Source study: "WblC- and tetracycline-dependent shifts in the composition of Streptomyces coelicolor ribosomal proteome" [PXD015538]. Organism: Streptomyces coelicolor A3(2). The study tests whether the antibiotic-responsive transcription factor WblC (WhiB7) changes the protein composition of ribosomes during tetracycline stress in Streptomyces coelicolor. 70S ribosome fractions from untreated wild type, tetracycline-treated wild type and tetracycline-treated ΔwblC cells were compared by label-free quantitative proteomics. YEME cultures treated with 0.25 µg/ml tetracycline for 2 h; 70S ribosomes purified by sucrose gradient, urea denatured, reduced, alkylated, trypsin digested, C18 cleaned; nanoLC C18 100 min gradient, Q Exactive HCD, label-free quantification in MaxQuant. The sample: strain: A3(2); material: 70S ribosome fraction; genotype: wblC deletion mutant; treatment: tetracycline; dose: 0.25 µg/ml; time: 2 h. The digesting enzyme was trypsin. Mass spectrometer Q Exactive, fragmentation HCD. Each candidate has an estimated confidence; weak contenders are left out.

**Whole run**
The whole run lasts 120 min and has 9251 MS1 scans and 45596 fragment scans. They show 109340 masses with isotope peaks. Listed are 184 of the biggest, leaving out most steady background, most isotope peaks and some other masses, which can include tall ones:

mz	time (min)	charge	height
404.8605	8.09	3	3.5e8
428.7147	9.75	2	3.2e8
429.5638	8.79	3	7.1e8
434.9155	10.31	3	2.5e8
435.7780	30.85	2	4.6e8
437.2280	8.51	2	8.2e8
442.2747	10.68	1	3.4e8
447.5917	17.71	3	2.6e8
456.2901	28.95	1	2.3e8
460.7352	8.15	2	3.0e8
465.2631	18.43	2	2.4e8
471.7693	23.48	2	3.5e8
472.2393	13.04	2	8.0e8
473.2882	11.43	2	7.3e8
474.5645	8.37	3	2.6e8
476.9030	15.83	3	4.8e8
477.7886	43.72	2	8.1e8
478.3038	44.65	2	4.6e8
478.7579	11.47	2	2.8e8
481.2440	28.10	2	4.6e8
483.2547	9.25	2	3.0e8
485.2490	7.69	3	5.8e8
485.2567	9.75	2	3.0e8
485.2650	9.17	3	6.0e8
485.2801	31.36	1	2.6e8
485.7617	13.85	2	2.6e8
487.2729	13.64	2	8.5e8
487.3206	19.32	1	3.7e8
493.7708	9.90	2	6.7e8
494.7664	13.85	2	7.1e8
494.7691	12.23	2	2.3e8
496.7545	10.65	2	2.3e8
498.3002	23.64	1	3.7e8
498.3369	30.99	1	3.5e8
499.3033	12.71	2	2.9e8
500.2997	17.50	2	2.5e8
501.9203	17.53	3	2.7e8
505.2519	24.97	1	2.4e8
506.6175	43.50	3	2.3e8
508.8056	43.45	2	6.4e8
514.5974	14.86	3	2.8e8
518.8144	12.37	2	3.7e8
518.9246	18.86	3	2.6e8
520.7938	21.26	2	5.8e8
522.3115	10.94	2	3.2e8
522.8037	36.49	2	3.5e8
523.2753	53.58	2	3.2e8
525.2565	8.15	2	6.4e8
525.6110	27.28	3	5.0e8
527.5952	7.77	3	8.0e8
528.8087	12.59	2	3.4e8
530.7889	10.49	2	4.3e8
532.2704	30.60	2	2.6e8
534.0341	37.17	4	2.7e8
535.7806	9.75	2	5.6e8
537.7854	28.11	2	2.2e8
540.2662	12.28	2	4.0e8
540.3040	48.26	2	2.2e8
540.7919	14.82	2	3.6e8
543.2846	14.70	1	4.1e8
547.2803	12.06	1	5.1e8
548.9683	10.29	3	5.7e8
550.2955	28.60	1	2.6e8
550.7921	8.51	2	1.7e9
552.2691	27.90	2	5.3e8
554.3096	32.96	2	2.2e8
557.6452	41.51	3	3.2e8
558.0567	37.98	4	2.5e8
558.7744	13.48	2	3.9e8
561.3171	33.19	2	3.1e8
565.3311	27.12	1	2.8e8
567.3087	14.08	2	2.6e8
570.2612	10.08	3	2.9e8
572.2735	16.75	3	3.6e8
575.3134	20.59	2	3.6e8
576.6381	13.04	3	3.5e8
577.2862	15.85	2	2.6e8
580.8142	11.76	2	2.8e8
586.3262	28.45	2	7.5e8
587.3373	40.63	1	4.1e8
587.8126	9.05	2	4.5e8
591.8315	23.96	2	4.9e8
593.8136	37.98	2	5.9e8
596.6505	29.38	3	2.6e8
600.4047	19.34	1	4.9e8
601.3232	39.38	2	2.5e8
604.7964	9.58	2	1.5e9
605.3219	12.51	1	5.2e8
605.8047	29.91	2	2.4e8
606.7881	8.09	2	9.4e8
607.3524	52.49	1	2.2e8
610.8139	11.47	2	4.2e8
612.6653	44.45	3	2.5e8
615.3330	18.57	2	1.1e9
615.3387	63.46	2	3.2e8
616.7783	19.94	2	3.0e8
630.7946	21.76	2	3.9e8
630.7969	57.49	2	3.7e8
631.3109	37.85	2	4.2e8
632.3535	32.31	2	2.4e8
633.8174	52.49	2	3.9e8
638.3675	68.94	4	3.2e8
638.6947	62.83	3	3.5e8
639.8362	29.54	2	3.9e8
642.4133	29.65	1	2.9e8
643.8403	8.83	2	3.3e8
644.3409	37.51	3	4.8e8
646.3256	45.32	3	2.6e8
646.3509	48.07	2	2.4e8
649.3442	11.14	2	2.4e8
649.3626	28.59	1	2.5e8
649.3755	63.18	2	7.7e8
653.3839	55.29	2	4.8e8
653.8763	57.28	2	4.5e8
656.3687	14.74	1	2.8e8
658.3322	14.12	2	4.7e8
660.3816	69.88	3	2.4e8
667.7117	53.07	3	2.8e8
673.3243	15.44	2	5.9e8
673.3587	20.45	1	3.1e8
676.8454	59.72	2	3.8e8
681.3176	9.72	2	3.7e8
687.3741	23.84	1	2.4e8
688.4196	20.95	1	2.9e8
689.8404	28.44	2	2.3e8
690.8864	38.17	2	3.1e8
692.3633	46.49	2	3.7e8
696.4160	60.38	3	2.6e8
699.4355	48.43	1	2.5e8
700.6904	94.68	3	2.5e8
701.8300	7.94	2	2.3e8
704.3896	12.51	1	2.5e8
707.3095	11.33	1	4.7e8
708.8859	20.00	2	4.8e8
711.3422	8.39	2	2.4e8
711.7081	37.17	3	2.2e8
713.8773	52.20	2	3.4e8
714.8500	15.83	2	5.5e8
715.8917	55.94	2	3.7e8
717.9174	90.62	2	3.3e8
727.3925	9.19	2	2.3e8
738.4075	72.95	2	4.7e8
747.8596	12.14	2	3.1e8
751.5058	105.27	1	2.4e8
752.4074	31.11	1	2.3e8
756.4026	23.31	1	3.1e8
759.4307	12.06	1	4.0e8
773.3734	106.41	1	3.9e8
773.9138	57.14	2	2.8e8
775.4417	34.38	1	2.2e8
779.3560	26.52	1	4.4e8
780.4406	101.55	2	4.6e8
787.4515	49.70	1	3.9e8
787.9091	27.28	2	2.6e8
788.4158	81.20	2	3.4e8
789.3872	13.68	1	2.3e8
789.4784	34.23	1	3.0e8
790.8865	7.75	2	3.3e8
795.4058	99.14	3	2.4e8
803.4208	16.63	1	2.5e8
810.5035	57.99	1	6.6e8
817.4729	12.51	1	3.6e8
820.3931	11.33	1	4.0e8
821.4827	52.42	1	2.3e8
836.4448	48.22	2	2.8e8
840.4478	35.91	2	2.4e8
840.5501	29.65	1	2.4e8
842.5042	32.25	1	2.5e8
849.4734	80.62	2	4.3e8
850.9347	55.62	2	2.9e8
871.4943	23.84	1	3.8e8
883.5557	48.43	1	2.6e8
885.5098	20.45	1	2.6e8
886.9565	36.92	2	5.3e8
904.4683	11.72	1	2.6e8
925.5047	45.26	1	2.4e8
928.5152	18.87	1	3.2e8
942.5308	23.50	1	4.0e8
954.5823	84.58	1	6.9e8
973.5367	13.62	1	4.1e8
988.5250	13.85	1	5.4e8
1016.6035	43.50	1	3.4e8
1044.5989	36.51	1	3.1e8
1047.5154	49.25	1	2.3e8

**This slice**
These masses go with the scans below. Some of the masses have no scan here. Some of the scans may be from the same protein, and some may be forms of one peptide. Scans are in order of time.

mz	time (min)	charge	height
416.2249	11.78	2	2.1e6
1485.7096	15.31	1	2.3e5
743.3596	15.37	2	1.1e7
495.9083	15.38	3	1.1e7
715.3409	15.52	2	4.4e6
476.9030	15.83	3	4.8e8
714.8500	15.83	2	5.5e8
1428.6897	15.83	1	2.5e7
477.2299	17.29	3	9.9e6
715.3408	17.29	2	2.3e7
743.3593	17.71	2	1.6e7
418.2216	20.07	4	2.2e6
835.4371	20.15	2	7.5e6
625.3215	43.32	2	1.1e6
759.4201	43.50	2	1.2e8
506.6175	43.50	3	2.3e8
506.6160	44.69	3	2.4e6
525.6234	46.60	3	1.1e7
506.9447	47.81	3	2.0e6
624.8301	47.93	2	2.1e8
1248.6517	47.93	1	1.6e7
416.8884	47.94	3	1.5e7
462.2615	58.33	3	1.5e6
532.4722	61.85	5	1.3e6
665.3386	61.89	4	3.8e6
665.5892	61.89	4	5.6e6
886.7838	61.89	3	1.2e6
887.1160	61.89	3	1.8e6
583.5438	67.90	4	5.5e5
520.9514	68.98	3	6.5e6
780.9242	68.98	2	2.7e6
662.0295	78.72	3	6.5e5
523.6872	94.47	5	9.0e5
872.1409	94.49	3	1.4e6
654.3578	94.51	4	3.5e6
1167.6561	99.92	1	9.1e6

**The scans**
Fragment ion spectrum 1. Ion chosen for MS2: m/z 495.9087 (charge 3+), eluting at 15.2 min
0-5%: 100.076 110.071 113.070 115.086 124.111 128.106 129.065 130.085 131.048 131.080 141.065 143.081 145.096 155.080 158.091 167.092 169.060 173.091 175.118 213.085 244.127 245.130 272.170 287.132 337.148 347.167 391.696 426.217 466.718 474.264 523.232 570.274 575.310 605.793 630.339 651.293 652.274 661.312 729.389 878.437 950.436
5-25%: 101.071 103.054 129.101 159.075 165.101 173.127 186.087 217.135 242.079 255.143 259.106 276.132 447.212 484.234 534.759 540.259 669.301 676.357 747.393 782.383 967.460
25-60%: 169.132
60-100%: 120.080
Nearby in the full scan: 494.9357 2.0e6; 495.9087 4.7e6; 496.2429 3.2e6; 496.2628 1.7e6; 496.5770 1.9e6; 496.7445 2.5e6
Matched peaks: 101.071 -> immonium Q, 110.071 -> immonium H, 115.086 -> internal-AA-CO, 120.080 -> immonium F, 131.080 -> internal-TG-CO, 141.065 -> internal-TG-H2O, 143.081 -> internal-AA, 145.096 -> internal-AT-CO, 155.080 -> internal-AT-H2O, 158.091 -> y1-NH3, 159.075 -> internal-TG, 173.091 -> internal-AT, 175.118 -> y1, 186.087 -> internal-GQ, 244.127 -> internal-AAT, 259.106 -> b2-NH3, 276.132 -> b2, 287.132 -> internal-TGQ, 347.167 -> b3, 391.696 -> y6^2, 426.217 -> y3, 447.212 -> y7-NH3^2, 484.234 -> y8^2, 523.232 -> y4-NH3, 534.759 -> y9^2, 540.259 -> y4, 570.274 -> y10^2, 605.793 -> y11^2, 651.293 -> y5-H2O, 652.274 -> y5-NH3, 661.312 -> y12-NH3^2, 669.301 -> y5, 782.383 -> y6, 950.436 -> y8-NH3, 967.460 -> y8
Proposed sequence: FQAATGQLENH[Carbamidomethyl]GR
Match confidence: 75%

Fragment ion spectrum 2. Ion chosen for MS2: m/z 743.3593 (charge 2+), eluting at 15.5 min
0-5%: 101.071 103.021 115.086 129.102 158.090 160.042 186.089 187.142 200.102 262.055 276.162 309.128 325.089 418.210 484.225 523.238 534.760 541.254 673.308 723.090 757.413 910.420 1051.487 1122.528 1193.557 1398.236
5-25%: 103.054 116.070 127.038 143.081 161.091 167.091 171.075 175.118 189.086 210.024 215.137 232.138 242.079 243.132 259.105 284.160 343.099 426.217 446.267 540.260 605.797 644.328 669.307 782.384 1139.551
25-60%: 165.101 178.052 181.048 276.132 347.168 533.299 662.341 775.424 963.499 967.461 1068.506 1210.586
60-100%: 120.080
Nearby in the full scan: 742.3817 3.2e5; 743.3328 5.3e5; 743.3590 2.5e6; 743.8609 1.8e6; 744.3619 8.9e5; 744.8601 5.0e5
Matched peaks: 101.071 -> immonium Q, 115.086 -> internal-AA-CO, 120.080 -> immonium F, 143.081 -> internal-AA, 158.090 -> y1-NH3, 175.118 -> y1, 200.102 -> internal-QA, 215.137 -> internal-LE-CO, 232.138 -> y2, 243.132 -> internal-LE, 259.105 -> b2-NH3, 276.132 -> b2, 309.128 -> internal-NH[Carbamidomethyl], 347.168 -> b3, 418.210 -> b4, 426.217 -> y3, 523.238 -> y4-NH3, 534.760 -> y9^2, 540.260 -> y4, 605.797 -> y11^2, 669.307 -> y5, 782.384 -> y6, 967.461 -> y8, 1051.487 -> y9-NH3, 1068.506 -> y9, 1122.528 -> y10-NH3, 1139.551 -> y10, 1193.557 -> y11-NH3, 1210.586 -> y11
Proposed sequence: FQAATGQLENH[Carbamidomethyl]GR
Match confidence: 90%

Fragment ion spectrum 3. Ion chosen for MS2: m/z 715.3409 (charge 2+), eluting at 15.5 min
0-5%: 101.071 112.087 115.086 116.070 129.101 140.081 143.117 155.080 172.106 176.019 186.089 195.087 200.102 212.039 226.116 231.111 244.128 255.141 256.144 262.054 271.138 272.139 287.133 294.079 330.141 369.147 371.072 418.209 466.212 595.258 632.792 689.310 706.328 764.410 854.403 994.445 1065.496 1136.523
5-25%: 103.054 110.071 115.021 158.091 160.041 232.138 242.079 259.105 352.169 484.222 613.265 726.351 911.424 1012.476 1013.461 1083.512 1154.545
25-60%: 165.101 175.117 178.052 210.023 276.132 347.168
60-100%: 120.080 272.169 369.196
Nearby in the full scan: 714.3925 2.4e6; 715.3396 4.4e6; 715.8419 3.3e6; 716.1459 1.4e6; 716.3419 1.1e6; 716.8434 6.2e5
Against scan 2, this peptide measures about 56.04 Da lighter. The peaks in common include scan 2's b2, b3, b4, y1 and y2. Moved by the same mass: scan 2's y4 to 484.222, y5 to 613.265, y6 to 726.351, y8 to 911.424, y9 to 1012.476.
Matched peaks: 101.071 -> immonium Q, 110.071 -> immonium H, 112.087 -> immonium R-NH3, 120.080 -> immonium F, 158.091 -> y1-NH3, 172.106 -> internal-QA-CO, 175.117 -> y1, 195.087 -> internal-HG, 200.102 -> internal-QA, 226.116 -> internal-AAT-H2O, 232.138 -> y2, 244.128 -> internal-AAT, 259.105 -> b2-NH3, 271.138 -> internal-QAA, 276.132 -> b2, 287.133 -> internal-TGQ, 330.141 -> b3-NH3, 347.168 -> b3, 352.169 -> y3-NH3, 369.196 -> y3, 418.209 -> b4, 466.212 -> y4-H2O, 484.222 -> y4, 595.258 -> y5-H2O, 613.265 -> y5, 706.328 -> parent-H2O^2, 726.351 -> y6, 854.403 -> y7, 911.424 -> y8, 1012.476 -> y9, 1065.496 -> y10-H2O, 1083.512 -> y10, 1154.545 -> y11
Proposed sequence: FQAATGQLEN[Deamidated]HGR
Match confidence: 99%

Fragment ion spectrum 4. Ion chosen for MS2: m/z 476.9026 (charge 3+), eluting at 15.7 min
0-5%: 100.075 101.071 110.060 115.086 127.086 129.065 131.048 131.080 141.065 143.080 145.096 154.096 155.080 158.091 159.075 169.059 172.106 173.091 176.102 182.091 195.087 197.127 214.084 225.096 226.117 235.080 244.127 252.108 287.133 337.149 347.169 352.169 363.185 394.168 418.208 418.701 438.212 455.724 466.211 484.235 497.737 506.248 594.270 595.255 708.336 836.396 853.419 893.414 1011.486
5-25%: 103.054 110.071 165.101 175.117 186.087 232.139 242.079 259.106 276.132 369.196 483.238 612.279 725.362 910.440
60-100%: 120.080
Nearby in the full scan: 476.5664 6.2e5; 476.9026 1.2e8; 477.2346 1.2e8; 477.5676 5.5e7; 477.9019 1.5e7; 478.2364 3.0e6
Compared with scan 2, this peptide measures about 57.02 Da lighter. Recurring here: that scan's b2, b3, b4, y1 and y2. Moved by the same mass: that scan's y3 to 369.196, y4 to 483.238, y5 to 612.279, y6 to 725.362, y8 to 910.440.
Matched peaks: 101.071 -> immonium Q, 110.071 -> immonium H, 115.086 -> internal-AA-CO, 120.080 -> immonium F, 131.080 -> internal-TG-CO, 141.065 -> internal-TG-H2O, 143.080 -> internal-AA, 145.096 -> internal-AT-CO, 155.080 -> internal-AT-H2O, 158.091 -> y1-NH3, 159.075 -> internal-TG, 173.091 -> internal-AT, 175.117 -> y1, 186.087 -> internal-GQ, 195.087 -> internal-HG, 226.117 -> internal-AAT-H2O, 232.139 -> y2, 244.127 -> internal-AAT, 252.108 -> internal-NH, 259.106 -> b2-NH3, 276.132 -> b2, 287.133 -> internal-TGQ, 347.169 -> b3, 352.169 -> y3-NH3, 363.185 -> y6^2, 369.196 -> y3, 418.208 -> b4, 418.701 -> y7-NH3^2, 455.724 -> y8^2, 466.211 -> y4-NH3, 483.238 -> y4, 497.737 -> y9-NH3^2, 506.248 -> y9^2, 594.270 -> y5-H2O, 595.255 -> y5-NH3, 612.279 -> y5, 708.336 -> y6-NH3, 725.362 -> y6, 836.396 -> y7-NH3, 853.419 -> y7, 893.414 -> y8-NH3, 910.440 -> y8, 1011.486 -> y9
Proposed sequence: FQAATGQLENHGR
Match confidence: 99%

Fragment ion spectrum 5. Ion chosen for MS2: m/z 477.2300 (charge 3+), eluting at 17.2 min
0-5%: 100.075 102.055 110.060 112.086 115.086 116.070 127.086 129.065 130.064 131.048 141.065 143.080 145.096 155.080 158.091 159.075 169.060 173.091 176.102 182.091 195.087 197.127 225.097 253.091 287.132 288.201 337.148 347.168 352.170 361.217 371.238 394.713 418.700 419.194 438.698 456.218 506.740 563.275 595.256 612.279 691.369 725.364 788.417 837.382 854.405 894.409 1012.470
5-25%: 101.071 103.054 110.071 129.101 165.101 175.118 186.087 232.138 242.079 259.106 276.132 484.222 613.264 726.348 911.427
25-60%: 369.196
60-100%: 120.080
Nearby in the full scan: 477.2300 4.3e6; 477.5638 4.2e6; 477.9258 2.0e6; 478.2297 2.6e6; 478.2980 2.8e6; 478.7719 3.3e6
The same neutral mass as scan 3, in a different charge state, but 2 min later. The peaks in common include that scan's y2, y3, y4, y5, y6, y7, y8 and y9.
Matched peaks: 101.071 -> immonium Q, 102.055 -> immonium E, 110.071 -> immonium H, 112.086 -> immonium R-NH3, 115.086 -> internal-AA-CO, 120.080 -> immonium F, 141.065 -> internal-TG-H2O, 143.080 -> internal-AA, 145.096 -> internal-AT-CO, 155.080 -> internal-AT-H2O, 158.091 -> y1-NH3, 159.075 -> internal-TG, 173.091 -> internal-AT, 175.118 -> y1, 186.087 -> internal-GQ, 195.087 -> internal-HG, 225.097 -> internal-N[Deamidated]H-CO, 232.138 -> y2, 253.091 -> internal-N[Deamidated]H, 259.106 -> b2-NH3, 276.132 -> b2, 287.132 -> internal-TGQ, 347.168 -> b3, 352.170 -> y3-NH3, 369.196 -> y3, 418.700 -> y7-H2O^2, 419.194 -> y7-NH3^2, 456.218 -> y8^2, 484.222 -> y4, 506.740 -> y9^2, 595.256 -> y5-H2O, 613.264 -> y5, 726.348 -> y6, 837.382 -> y7-NH3, 854.405 -> y7, 911.427 -> y8, 1012.470 -> y9
Proposed sequence: FQAATGQLEN[Deamidated]HGR
Match confidence: 99%

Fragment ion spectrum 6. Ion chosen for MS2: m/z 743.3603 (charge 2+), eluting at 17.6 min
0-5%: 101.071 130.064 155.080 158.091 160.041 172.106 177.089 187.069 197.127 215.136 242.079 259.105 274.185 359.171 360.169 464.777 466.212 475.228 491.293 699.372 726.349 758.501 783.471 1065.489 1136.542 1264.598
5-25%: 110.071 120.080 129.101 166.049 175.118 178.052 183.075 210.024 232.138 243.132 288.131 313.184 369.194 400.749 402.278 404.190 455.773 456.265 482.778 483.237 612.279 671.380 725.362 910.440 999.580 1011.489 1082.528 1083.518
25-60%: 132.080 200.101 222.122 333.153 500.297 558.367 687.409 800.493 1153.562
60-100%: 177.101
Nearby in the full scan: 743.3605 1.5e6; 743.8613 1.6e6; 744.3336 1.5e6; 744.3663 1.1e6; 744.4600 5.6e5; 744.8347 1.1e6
Compared with scan 4, this peptide measures about 57.02 Da heavier. Recurring here: that scan's y1, y2, y3, y4, y5, y6, y8 and y9. Shifted by that mass: that scan's b2 to 333.153, b3 to 404.190, b4 to 475.228.
Matched peaks: 101.071 -> immonium Q, 110.071 -> immonium H, 120.080 -> immonium F, 158.091 -> y1-NH3, 175.118 -> y1, 177.101 -> a1, 232.138 -> y2, 333.153 -> b2, 369.194 -> y3, 404.190 -> b3, 466.212 -> y4-NH3, 475.228 -> b4, 483.237 -> y4, 612.279 -> y5, 725.362 -> y6, 910.440 -> y8, 1011.489 -> y9, 1065.489 -> y10-NH3, 1082.528 -> y10, 1136.542 -> y11-NH3, 1153.562 -> y11, 1264.598 -> y12-NH3
Proposed sequence: [Carbamidomethyl]-FQAATGQLENHGR
Match confidence: 70%

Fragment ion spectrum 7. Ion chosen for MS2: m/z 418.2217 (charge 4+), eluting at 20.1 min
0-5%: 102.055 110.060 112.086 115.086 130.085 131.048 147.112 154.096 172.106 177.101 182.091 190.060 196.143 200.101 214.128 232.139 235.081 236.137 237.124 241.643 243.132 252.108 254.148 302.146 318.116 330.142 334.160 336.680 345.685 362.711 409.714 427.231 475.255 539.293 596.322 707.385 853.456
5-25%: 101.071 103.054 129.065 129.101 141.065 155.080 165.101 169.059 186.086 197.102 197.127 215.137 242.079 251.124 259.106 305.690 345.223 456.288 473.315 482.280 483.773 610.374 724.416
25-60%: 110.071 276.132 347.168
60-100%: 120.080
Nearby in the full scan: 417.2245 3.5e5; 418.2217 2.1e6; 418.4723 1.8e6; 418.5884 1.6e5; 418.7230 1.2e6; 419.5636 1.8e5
Relative to scan 2, the neutral mass is about 184.15 Da heavier. The peaks in common include scan 2's b2 and b3. Shifted by that mass: scan 2's y3 to 610.374 (y5 here), y4 to 724.416 (y6 here), y5 to 853.456 (y7 here).
Matched peaks: 101.071 -> immonium Q, 102.055 -> immonium E, 110.071 -> immonium H, 112.086 -> immonium R-NH3, 120.080 -> immonium F, 129.101 -> y1-H2O, 130.085 -> y1-NH3, 147.112 -> y1, 172.106 -> internal-QA-CO, 186.086 -> internal-GQ, 200.101 -> internal-QA, 214.128 -> internal-GR, 215.137 -> internal-LE-CO, 243.132 -> internal-LE, 252.108 -> internal-NH, 259.106 -> b2-NH3, 276.132 -> b2, 305.690 -> y5^2, 330.142 -> b3-NH3, 347.168 -> b3, 362.711 -> y6^2, 427.231 -> y7^2, 456.288 -> y4-NH3, 473.315 -> y4, 475.255 -> y8-NH3^2, 483.773 -> y8^2, 539.293 -> y9-NH3^2, 610.374 -> y5, 707.385 -> y6-NH3, 724.416 -> y6, 853.456 -> y7
Proposed sequence: FQAATGQLENHGRLK
Match confidence: 99%

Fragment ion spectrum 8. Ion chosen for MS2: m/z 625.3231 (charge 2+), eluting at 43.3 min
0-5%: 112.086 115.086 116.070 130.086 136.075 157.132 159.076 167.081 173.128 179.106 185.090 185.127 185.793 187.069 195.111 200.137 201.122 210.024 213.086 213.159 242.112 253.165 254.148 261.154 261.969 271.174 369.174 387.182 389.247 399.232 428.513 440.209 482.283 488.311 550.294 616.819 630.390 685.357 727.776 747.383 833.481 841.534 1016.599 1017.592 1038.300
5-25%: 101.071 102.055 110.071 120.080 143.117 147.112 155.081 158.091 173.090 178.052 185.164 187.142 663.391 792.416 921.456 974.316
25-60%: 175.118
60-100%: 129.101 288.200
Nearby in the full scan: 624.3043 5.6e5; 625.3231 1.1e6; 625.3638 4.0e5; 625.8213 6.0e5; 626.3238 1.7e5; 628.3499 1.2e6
Matched peaks: 102.055 -> a1, 112.086 -> immonium R-NH3, 120.080 -> immonium F, 158.091 -> y1-NH3, 173.090 -> a2, 175.118 -> y1, 200.137 -> internal-AK, 271.174 -> y2-NH3, 288.200 -> y2, 369.174 -> internal-KEE-H2O, 387.182 -> internal-KEE, 440.209 -> b4-H2O, 550.294 -> y4, 792.416 -> y6, 921.456 -> y7
Proposed sequence: EAKEELFN[Deamidated]LR
Match confidence: 99%

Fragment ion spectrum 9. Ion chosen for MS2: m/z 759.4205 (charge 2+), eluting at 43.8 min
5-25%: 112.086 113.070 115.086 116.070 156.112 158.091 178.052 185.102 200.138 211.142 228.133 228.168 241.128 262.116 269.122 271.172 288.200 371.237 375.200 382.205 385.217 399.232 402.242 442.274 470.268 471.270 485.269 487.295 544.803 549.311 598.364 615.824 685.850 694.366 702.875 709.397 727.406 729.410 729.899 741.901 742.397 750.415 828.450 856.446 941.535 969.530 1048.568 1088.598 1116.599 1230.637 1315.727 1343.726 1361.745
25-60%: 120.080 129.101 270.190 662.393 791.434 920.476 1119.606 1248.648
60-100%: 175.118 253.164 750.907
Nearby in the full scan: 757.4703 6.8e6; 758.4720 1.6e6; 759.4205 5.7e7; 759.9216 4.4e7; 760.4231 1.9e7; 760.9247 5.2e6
Matched peaks: 112.086 -> immonium R-NH3, 120.080 -> immonium F, 158.091 -> y1-NH3, 175.118 -> y1, 200.138 -> internal-AK, 228.133 -> internal-NL, 253.164 -> b2-NH3, 262.116 -> internal-FN, 270.190 -> b2, 271.172 -> y2-NH3, 288.200 -> y2, 371.237 -> a3, 375.200 -> internal-LFN, 382.205 -> b3-NH3, 385.217 -> y3-NH3, 399.232 -> b3, 402.242 -> y3, 442.274 -> a4, 470.268 -> b4, 485.269 -> b8^2, 549.311 -> y4, 598.364 -> b5, 615.824 -> b10^2, 662.393 -> y5, 694.366 -> y11-NH3^2, 702.875 -> y11^2, 709.397 -> b6-H2O, 727.406 -> b6, 750.415 -> parent-H2O^2, 750.907 -> parent-NH3^2, 791.434 -> y6, 828.450 -> a7, 856.446 -> b7, 920.476 -> y7, 941.535 -> a8, 969.530 -> b8, 1048.568 -> y8, 1088.598 -> a9, 1116.599 -> b9, 1119.606 -> y9, 1230.637 -> b10, 1248.648 -> y10, 1315.727 -> a11, 1343.726 -> b11
Proposed sequence: LREAKEELFNLR
Match confidence: 99%

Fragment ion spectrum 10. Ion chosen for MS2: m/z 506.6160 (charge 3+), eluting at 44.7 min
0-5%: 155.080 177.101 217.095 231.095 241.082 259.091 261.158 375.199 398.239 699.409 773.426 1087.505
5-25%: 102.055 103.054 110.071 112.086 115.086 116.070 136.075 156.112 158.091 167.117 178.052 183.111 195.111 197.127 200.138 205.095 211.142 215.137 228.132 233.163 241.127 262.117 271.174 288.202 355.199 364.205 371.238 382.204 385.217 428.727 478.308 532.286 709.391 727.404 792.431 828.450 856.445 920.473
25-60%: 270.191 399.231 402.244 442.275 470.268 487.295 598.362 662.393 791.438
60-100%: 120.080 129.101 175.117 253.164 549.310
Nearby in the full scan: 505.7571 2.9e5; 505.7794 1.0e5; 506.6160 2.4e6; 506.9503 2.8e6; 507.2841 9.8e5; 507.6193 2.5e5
The same neutral mass as scan 9, in a different charge state. The peaks in common include that scan's b7, y1, y2, y3, y4, y5, y6 and y7.
Matched peaks: 102.055 -> immonium E, 112.086 -> immonium R-NH3, 120.080 -> immonium F, 158.091 -> y1-NH3, 175.117 -> y1, 200.138 -> internal-AK, 228.132 -> internal-NL, 231.095 -> internal-EE-CO, 233.163 -> internal-LF-CO, 241.082 -> internal-EE-H2O, 253.164 -> b2-NH3, 259.091 -> internal-EE, 261.158 -> internal-LF, 262.117 -> internal-FN, 270.191 -> b2, 271.174 -> y2-NH3, 288.202 -> y2, 355.199 -> b6-H2O^2, 364.205 -> b6^2, 371.238 -> a3, 375.199 -> internal-LFN, 382.204 -> b3-NH3, 385.217 -> y3-NH3, 399.231 -> b3, 402.244 -> y3, 428.727 -> b7^2, 442.275 -> a4, 470.268 -> b4, 532.286 -> y4-NH3, 549.310 -> y4, 598.362 -> b5, 662.393 -> y5, 699.409 -> a6, 709.391 -> b6-H2O, 727.404 -> b6, 773.426 -> y6-H2O, 791.438 -> y6, 828.450 -> a7, 856.445 -> b7, 920.473 -> y7
Proposed sequence: LREAKEELFNLR
Match confidence: 99%

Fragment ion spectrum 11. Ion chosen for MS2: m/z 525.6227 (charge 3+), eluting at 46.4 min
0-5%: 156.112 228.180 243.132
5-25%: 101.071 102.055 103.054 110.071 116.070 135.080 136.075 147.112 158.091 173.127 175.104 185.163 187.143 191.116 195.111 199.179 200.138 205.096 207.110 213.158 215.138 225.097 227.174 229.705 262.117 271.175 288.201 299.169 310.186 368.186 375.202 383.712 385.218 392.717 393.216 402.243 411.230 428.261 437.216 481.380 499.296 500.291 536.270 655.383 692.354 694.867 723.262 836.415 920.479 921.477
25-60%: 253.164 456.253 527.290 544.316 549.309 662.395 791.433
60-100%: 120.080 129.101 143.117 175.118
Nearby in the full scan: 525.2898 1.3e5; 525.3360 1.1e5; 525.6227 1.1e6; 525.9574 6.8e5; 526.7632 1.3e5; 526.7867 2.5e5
Against scan 9, the neutral mass is about 57.02 Da heavier. Recurring here: that scan's y1, y2, y3, y4, y5, y6 and y7. Shifted by that mass: that scan's b3 to 456.253, b4 to 527.290, b5 to 655.383.
Matched peaks: 102.055 -> immonium E, 120.080 -> immonium F, 143.117 -> a1, 158.091 -> y1-NH3, 175.118 -> y1, 200.138 -> internal-AK, 215.138 -> internal-EL-CO, 243.132 -> internal-EL, 262.117 -> internal-FN, 271.175 -> y2-NH3, 288.201 -> y2, 310.186 -> b2-NH3, 375.202 -> internal-LFN, 383.712 -> b6-H2O^2, 385.218 -> y3-NH3, 392.717 -> b6^2, 402.243 -> y3, 428.261 -> a3, 456.253 -> b3, 499.296 -> a4, 527.290 -> b4, 549.309 -> y4, 655.383 -> b5, 662.395 -> y5, 791.433 -> y6, 920.479 -> y7, 921.477 -> y7 13C
Proposed sequence: [Carbamidomethyl]-LREAKEELFNLR
Match confidence: 70%

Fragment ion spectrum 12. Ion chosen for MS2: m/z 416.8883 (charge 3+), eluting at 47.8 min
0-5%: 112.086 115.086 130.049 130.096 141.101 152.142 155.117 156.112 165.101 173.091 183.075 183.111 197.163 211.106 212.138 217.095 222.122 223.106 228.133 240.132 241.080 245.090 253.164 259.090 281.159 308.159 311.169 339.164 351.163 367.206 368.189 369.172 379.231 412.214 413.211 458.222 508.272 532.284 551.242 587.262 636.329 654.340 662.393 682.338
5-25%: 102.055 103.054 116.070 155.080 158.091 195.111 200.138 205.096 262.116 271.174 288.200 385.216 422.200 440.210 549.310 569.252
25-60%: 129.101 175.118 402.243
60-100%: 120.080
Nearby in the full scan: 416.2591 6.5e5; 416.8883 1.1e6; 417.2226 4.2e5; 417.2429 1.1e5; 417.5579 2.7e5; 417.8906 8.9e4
Against scan 8, this peptide measures about 0.99 Da lighter. Shared peaks include scan 8's y1 and y2. Moved by the same mass: that scan's y4 to 549.310.
Matched peaks: 102.055 -> a1, 112.086 -> immonium R-NH3, 120.080 -> immonium F, 158.091 -> y1-NH3, 173.091 -> a2, 175.118 -> y1, 183.075 -> b2-H2O, 200.138 -> internal-AK, 228.133 -> internal-NL, 241.080 -> internal-EE-H2O, 259.090 -> internal-EE, 262.116 -> internal-FN, 271.174 -> y2-NH3, 288.200 -> y2, 311.169 -> b3-H2O, 385.216 -> y3-NH3, 402.243 -> y3, 440.210 -> b4-H2O, 458.222 -> b4, 532.284 -> y4-NH3, 549.310 -> y4, 569.252 -> b5-H2O, 587.262 -> b5, 662.393 -> y5, 682.338 -> b6-H2O
Proposed sequence: EAKEELFNLR
Match confidence: 99%

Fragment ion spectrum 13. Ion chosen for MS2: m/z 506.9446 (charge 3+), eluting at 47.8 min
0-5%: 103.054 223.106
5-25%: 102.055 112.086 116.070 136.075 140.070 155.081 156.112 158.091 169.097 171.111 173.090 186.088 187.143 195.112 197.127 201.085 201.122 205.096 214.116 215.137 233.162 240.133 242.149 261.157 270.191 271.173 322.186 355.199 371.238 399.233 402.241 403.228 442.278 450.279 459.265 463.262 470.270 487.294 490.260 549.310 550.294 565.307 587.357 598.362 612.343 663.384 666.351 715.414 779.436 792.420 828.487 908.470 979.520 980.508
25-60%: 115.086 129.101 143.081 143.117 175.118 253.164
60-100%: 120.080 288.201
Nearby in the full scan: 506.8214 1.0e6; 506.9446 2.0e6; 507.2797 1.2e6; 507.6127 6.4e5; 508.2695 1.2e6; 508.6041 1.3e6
Compared with scan 9, this peptide measures about 0.99 Da heavier. The peaks in common include scan 9's b2, b3, b4, b5, y1 and y2. Moved by the same mass: scan 9's y3 to 403.228, y4 to 550.294, y5 to 663.384, y6 to 792.420.
Matched peaks: 102.055 -> immonium E, 112.086 -> immonium R-NH3, 120.080 -> immonium F, 158.091 -> y1-NH3, 175.118 -> y1, 253.164 -> b2-NH3, 270.191 -> b2, 271.173 -> y2-NH3, 288.201 -> y2, 355.199 -> b6-H2O^2, 371.238 -> a3, 399.233 -> b3, 403.228 -> y3, 442.278 -> a4, 470.270 -> b4, 550.294 -> y4, 598.362 -> b5, 663.384 -> y5, 792.420 -> y6
Proposed sequence: LREAKEELFN[Deamidated]LR
Match confidence: 99%

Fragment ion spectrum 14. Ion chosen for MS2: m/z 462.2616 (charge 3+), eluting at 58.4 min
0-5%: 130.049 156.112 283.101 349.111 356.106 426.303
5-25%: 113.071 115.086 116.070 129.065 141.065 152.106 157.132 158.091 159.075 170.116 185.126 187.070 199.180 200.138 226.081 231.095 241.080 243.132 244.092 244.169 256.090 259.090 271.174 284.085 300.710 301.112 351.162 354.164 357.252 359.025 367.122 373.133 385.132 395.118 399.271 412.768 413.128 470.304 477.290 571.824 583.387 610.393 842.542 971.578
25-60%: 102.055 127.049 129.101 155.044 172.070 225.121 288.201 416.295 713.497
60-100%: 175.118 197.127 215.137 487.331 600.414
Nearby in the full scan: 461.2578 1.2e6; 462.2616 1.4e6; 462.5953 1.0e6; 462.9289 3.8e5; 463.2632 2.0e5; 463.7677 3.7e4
Matched peaks: 102.055 -> a1, 157.132 -> internal-LA-CO, 158.091 -> y1-NH3, 172.070 -> internal-GN, 175.118 -> y1, 185.126 -> internal-LA, 200.138 -> y3-NH3^2, 215.137 -> a2, 225.121 -> b2-H2O, 226.081 -> internal-NE-H2O, 231.095 -> internal-EE-CO, 241.080 -> internal-EE-H2O, 243.132 -> b2, 244.092 -> internal-NE, 244.169 -> y4^2, 259.090 -> internal-EE, 271.174 -> y2-NH3, 283.101 -> internal-GNE-H2O, 288.201 -> y2, 300.710 -> y5^2, 301.112 -> internal-GNE, 357.252 -> y6^2, 373.133 -> internal-NEE, 399.271 -> y3-NH3, 412.768 -> y7-H2O^2, 416.295 -> y3, 426.303 -> internal-LLAK, 470.304 -> y4-NH3, 477.290 -> y8-H2O^2, 487.331 -> y4, 571.824 -> y10^2, 583.387 -> y5-NH3, 600.414 -> y5, 713.497 -> y6, 842.542 -> y7, 971.578 -> y8
Proposed sequence: ELGNEELLAKLR
Match confidence: 99%

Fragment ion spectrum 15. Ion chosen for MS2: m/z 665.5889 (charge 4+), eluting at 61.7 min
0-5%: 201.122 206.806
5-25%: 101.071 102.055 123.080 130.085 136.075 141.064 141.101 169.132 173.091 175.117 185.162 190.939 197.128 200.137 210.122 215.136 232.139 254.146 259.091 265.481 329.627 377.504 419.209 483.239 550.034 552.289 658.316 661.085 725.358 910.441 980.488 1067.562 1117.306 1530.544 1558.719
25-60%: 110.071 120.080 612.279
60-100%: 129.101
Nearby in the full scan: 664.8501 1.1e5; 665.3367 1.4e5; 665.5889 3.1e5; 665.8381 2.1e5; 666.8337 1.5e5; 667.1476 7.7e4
Matched peaks: 101.071 -> immonium Q, 102.055 -> a1, 110.071 -> immonium H, 120.080 -> immonium F, 173.091 -> a2, 175.117 -> y1, 232.139 -> y2, 483.239 -> y4, 612.279 -> y5, 725.358 -> y6, 910.441 -> y8
Proposed sequence: EAKEELFNLRFQAATGQLENHGR picked at isotope +1
Match confidence: 80%
Also possible: EAKEELFN[Deamidated]LRFQAATGQLENHGR [5%]

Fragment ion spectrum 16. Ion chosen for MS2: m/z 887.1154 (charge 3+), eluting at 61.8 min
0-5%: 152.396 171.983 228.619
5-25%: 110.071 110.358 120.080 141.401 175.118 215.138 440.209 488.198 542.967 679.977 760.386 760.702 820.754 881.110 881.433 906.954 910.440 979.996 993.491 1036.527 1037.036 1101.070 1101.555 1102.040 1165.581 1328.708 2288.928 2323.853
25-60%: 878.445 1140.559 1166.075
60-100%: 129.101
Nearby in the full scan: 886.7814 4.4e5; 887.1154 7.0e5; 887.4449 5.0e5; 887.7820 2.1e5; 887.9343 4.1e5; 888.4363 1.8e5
Matched peaks: 110.071 -> immonium H, 120.080 -> immonium F, 175.118 -> y1, 440.209 -> b4-H2O, 881.110 -> parent-NH3^3, 910.440 -> y8, 979.996 -> y17^2, 993.491 -> y9-H2O, 1036.527 -> y18^2, 1037.036 -> y18^2 13C, 1101.070 -> y19^2, 1165.581 -> y20^2, 1166.075 -> y20^2 13C
Proposed sequence: EAKEELFNLRFQAATGQLENHGR picked at isotope +1
Match confidence: 90%

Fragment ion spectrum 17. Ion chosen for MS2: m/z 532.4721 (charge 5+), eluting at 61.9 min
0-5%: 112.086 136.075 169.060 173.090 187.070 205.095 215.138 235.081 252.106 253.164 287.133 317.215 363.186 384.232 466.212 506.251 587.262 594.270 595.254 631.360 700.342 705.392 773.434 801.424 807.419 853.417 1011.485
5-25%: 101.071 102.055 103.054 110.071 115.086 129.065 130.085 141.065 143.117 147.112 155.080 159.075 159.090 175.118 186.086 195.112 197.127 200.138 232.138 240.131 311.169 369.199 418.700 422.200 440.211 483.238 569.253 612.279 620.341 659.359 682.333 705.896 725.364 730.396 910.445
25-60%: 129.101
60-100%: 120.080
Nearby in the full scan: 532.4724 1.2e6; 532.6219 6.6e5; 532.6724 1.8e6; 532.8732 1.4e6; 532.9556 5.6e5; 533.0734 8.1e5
Relative to scan 4, this peptide measures about 1229.64 Da heavier. The peaks in common include that scan's y4, y5, y6, y6^2, y7, y8, y9 and y9^2.
Matched peaks: 101.071 -> immonium Q, 102.055 -> a1, 110.071 -> immonium H, 112.086 -> immonium R-NH3, 120.080 -> immonium F, 141.065 -> internal-TG-H2O, 159.075 -> internal-TG, 173.090 -> a2, 175.118 -> y1, 186.086 -> internal-GQ, 200.138 -> internal-AK, 232.138 -> y2, 252.106 -> internal-NH, 287.133 -> internal-TGQ, 311.169 -> b3-H2O, 363.186 -> y6^2, 369.199 -> y3, 384.232 -> internal-NLR, 418.700 -> y7-NH3^2, 440.211 -> b4-H2O, 466.212 -> y4-NH3, 483.238 -> y4, 506.251 -> y9^2, 569.253 -> b5-H2O, 587.262 -> b5, 594.270 -> y5-H2O, 595.254 -> y5-NH3, 612.279 -> y5, 682.333 -> b6-H2O, 700.342 -> b6, 725.364 -> y6, 853.417 -> y7, 910.445 -> y8, 1011.485 -> y9
Proposed sequence: EAKEELFNLRFQAATGQLENHGR
Match confidence: 99%

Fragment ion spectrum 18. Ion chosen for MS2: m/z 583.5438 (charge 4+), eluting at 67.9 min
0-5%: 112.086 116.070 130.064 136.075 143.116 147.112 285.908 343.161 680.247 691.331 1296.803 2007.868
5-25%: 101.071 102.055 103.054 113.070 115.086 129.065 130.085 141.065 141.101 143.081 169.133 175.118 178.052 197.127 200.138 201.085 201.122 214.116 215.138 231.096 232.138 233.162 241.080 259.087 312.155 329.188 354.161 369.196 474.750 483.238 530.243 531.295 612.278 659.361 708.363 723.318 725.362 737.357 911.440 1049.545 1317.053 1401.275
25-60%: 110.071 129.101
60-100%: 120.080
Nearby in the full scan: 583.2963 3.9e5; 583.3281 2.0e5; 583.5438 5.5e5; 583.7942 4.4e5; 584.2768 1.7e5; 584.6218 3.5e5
Matched peaks: 101.071 -> immonium Q, 102.055 -> a1, 110.071 -> immonium H, 112.086 -> immonium R-NH3, 115.086 -> internal-AA-CO, 120.080 -> immonium F, 143.081 -> internal-AA, 175.118 -> y1, 231.096 -> a2, 232.138 -> y2, 241.080 -> b2-H2O, 259.087 -> b2, 354.161 -> b3-H2O, 369.196 -> y3, 483.238 -> y4, 531.295 -> internal-FNLR, 612.278 -> y5, 725.362 -> y6
Proposed sequence: EELFNLRFQAATGQLENHGR picked at isotope +1
Match confidence: 90%

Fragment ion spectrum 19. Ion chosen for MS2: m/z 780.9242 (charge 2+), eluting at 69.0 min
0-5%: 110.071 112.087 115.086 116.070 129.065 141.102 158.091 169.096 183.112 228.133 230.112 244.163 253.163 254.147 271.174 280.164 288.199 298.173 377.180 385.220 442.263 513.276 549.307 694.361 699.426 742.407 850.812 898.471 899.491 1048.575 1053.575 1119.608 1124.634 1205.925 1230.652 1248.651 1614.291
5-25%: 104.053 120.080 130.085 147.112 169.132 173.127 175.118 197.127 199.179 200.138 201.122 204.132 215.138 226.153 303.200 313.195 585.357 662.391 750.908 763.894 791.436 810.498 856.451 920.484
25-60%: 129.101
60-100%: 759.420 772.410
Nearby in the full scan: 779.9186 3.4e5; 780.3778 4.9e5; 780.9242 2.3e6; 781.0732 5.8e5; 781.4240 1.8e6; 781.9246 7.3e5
Compared with scan 9, the neutral mass is about 43.01 Da heavier. The peaks in common include that scan's y2, y4, y5, y6, y7, y8, y9 and y10. Moved by the same mass: scan 9's b2 to 313.195, b4 to 513.276.
Matched peaks: 112.087 -> immonium R-NH3, 120.080 -> immonium F, 129.101 -> a1, 158.091 -> y1-NH3, 175.118 -> y1, 200.138 -> internal-AK, 228.133 -> internal-NL, 271.174 -> y2-NH3, 288.199 -> y2, 313.195 -> b2, 385.220 -> y3-NH3, 513.276 -> b4, 549.307 -> y4, 662.391 -> y5, 694.361 -> y11-NH3^2, 772.410 -> parent-NH3^2, 791.436 -> y6, 920.484 -> y7, 1048.575 -> y8, 1119.608 -> y9, 1230.652 -> y10-H2O, 1248.651 -> y10
Proposed sequence: [Carbamyl]-LREAKEELFNLR
Match confidence: 85%

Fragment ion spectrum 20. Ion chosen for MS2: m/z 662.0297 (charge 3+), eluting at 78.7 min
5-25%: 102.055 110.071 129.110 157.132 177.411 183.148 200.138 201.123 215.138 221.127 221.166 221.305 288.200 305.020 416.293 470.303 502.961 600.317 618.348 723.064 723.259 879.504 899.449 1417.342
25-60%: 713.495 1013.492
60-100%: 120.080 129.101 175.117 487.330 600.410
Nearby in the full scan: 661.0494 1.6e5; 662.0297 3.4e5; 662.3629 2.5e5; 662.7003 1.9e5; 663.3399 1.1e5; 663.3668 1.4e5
Compared with scan 14, the neutral mass is about 599.30 Da heavier. Shared peaks include scan 14's y1, y2, y3, y4, y5 and y6.
Matched peaks: 102.055 -> immonium E, 175.117 -> y1, 200.138 -> y3-NH3^2, 288.200 -> y2, 416.293 -> y3, 470.303 -> y4-NH3, 487.330 -> y4, 600.410 -> y5, 713.495 -> y6, 899.449 -> b8, 1013.492 -> b9
Proposed sequence: [Carbamyl]-ASELRELGNEELLAKLR
Match confidence: 85%

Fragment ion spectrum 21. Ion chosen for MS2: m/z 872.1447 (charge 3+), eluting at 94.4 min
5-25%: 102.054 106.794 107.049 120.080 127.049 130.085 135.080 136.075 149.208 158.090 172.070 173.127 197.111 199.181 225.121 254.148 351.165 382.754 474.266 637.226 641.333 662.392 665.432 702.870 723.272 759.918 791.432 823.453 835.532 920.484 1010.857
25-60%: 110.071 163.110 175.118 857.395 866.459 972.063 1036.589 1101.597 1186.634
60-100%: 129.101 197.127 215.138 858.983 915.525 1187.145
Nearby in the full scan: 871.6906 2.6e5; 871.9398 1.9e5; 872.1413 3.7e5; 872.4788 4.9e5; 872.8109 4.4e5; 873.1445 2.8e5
Against scan 9, the neutral mass is about 1096.59 Da heavier. Recurring here: scan 9's y1, y5, y6, y7 and y11^2.
Matched peaks: 102.054 -> a1, 120.080 -> immonium F, 158.090 -> y1-NH3, 172.070 -> internal-GN, 175.118 -> y1, 215.138 -> a2, 225.121 -> b2-H2O, 662.392 -> y5, 702.870 -> y11^2, 791.432 -> y6, 823.453 -> y13^2, 858.983 -> y14^2, 866.459 -> parent-NH3^3, 915.525 -> y15^2, 920.484 -> y7, 972.063 -> y16^2, 1036.589 -> y17^2, 1101.597 -> y9-H2O, 1186.634 -> y20^2, 1187.145 -> y20^2 13C
Proposed sequence: ELGNEELLAKLREAKEELFNLR
Match confidence: 90%

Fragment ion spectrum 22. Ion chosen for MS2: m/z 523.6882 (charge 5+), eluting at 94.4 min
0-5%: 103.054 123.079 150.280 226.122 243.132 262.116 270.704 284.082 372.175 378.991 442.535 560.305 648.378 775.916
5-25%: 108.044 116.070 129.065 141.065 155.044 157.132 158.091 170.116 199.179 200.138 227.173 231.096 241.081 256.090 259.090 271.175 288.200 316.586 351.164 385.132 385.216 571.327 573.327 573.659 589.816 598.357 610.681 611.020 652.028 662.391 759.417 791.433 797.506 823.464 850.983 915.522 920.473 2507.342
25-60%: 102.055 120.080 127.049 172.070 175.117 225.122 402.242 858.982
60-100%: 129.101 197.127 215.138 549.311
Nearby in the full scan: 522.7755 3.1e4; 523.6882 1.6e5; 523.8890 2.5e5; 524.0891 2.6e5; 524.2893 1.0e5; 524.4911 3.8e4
Same neutral mass as scan 21, at another charge and at about the same time. The peaks in common include that scan's y1, y5, y6, y7, y13^2, y14^2 and y15^2.
Matched peaks: 102.055 -> a1, 120.080 -> immonium F, 158.091 -> y1-NH3, 172.070 -> internal-GN, 175.117 -> y1, 199.179 -> internal-LL-CO, 200.138 -> internal-AK, 215.138 -> a2, 225.122 -> b2-H2O, 227.173 -> internal-LL, 231.096 -> internal-EE-CO, 241.081 -> internal-EE-H2O, 243.132 -> b2, 259.090 -> internal-EE, 262.116 -> internal-FN, 271.175 -> y2-NH3, 288.200 -> y2, 372.175 -> internal-EEL, 385.216 -> y3-NH3, 402.242 -> y3, 549.311 -> y4, 560.305 -> y9^2, 610.681 -> y15^3, 648.378 -> y16^3, 662.391 -> y5, 759.417 -> y12^2, 791.433 -> y6, 823.464 -> y13^2, 858.982 -> y14^2, 915.522 -> y15^2, 920.473 -> y7
Proposed sequence: ELGNEELLAKLREAKEELFNLR
Match confidence: 99%

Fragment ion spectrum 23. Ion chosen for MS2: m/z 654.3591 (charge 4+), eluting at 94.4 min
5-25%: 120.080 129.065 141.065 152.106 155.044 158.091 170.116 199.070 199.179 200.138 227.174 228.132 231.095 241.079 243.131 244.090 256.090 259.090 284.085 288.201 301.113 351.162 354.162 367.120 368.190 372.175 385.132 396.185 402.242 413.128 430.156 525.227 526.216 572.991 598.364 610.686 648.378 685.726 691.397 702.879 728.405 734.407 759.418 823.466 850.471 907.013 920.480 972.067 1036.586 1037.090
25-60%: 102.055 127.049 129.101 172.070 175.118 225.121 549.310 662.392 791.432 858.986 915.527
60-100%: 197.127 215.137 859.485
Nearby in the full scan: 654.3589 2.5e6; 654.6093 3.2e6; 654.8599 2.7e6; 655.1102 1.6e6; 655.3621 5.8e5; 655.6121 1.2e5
Same neutral mass as scan 22, in a different charge state and at about the same time. Recurring here: that scan's y6, y7, y12^2, y13^2, y14^2, y15^2, y15^3 and y16^3.
Matched peaks: 102.055 -> a1, 120.080 -> immonium F, 158.091 -> y1-NH3, 172.070 -> internal-GN, 175.118 -> y1, 199.179 -> internal-LL-CO, 200.138 -> internal-AK, 215.137 -> a2, 225.121 -> b2-H2O, 227.174 -> internal-LL, 228.132 -> internal-NL, 231.095 -> internal-EE-CO, 241.079 -> internal-EE-H2O, 243.131 -> b2, 244.090 -> internal-NE, 259.090 -> internal-EE, 288.201 -> y2, 301.113 -> internal-GNE, 354.162 -> internal-EEL-H2O, 372.175 -> internal-EEL, 396.185 -> b4-H2O, 402.242 -> y3, 430.156 -> internal-GNEE, 525.227 -> b5-H2O, 526.216 -> b5-NH3, 549.310 -> y4, 572.991 -> y14^3, 610.686 -> y15^3, 648.378 -> y16^3, 662.392 -> y5, 691.397 -> y17^3, 702.879 -> y11^2, 734.407 -> y18^3, 759.418 -> y12^2, 791.432 -> y6, 823.466 -> y13^2, 850.471 -> y14-NH3^2, 858.986 -> y14^2, 859.485 -> y14^2 13C, 907.013 -> y15-NH3^2, 915.527 -> y15^2, 920.480 -> y7, 972.067 -> y16^2, 1036.586 -> y17^2, 1037.090 -> y17^2 13C
Proposed sequence: ELGNEELLAKLREAKEELFNLR
Match confidence: 99%

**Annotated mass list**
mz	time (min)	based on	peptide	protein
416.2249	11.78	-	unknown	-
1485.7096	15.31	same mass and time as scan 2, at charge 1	FQAATGQLENH[Carbamidomethyl]GR	rpmC
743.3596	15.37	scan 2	FQAATGQLENH[Carbamidomethyl]GR	rpmC
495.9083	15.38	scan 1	FQAATGQLENH[Carbamidomethyl]GR (uncertain)	rpmC, if the peptide is right
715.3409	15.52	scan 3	FQAATGQLEN[Deamidated]HGR	rpmC
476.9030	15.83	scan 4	FQAATGQLENHGR	rpmC
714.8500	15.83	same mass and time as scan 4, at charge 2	FQAATGQLENHGR	rpmC
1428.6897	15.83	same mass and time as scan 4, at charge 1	FQAATGQLENHGR	rpmC
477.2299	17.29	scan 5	FQAATGQLEN[Deamidated]HGR	rpmC
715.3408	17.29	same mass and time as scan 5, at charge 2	FQAATGQLEN[Deamidated]HGR	rpmC
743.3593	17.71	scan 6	[Carbamidomethyl]-FQAATGQLENHGR (uncertain)	rpmC, if the peptide is right
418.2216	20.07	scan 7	FQAATGQLENHGRLK	rpmC
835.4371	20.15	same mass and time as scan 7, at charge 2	FQAATGQLENHGRLK	rpmC
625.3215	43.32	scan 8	EAKEELFN[Deamidated]LR	rpmC
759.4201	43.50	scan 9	LREAKEELFNLR	rpmC
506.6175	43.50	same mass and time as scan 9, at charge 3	LREAKEELFNLR	rpmC
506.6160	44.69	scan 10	LREAKEELFNLR	rpmC
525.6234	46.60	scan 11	[Carbamidomethyl]-LREAKEELFNLR (uncertain)	rpmC, if the peptide is right
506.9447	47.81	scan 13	LREAKEELFN[Deamidated]LR	rpmC
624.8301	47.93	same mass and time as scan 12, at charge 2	EAKEELFNLR	rpmC
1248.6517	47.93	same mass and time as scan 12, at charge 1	EAKEELFNLR	rpmC
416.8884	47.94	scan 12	EAKEELFNLR	rpmC
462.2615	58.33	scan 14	ELGNEELLAKLR	rpmC
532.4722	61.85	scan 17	EAKEELFNLRFQAATGQLENHGR	rpmC
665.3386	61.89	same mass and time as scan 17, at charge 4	EAKEELFNLRFQAATGQLENHGR	rpmC
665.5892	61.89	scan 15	EAKEELFNLRFQAATGQLENHGR picked at isotope +1 (uncertain)	rpmC
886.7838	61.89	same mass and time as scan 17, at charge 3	EAKEELFNLRFQAATGQLENHGR	rpmC
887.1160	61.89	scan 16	EAKEELFNLRFQAATGQLENHGR picked at isotope +1	rpmC
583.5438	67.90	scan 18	EELFNLRFQAATGQLENHGR picked at isotope +1	rpmC
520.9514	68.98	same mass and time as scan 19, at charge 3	[Carbamyl]-LREAKEELFNLR	rpmC
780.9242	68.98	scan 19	[Carbamyl]-LREAKEELFNLR	rpmC
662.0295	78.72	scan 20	[Carbamyl]-ASELRELGNEELLAKLR	rpmC
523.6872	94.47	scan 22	ELGNEELLAKLREAKEELFNLR	rpmC
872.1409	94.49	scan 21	ELGNEELLAKLREAKEELFNLR	rpmC
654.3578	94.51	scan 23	ELGNEELLAKLREAKEELFNLR	rpmC
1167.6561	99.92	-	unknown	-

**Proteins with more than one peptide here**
- Scans 2, 3, 4, 5, 7, 8, 9, 10, 12, 13, 14, 15, 16, 17, 18, 19, 20, 21, 22 and 23: 9 peptides of Large ribosomal subunit protein uL29 (rpmC, Q9L0D2). These scans cover residues 7-48 of its 74 residues. Scans 1, 6 and 11 may belong here too.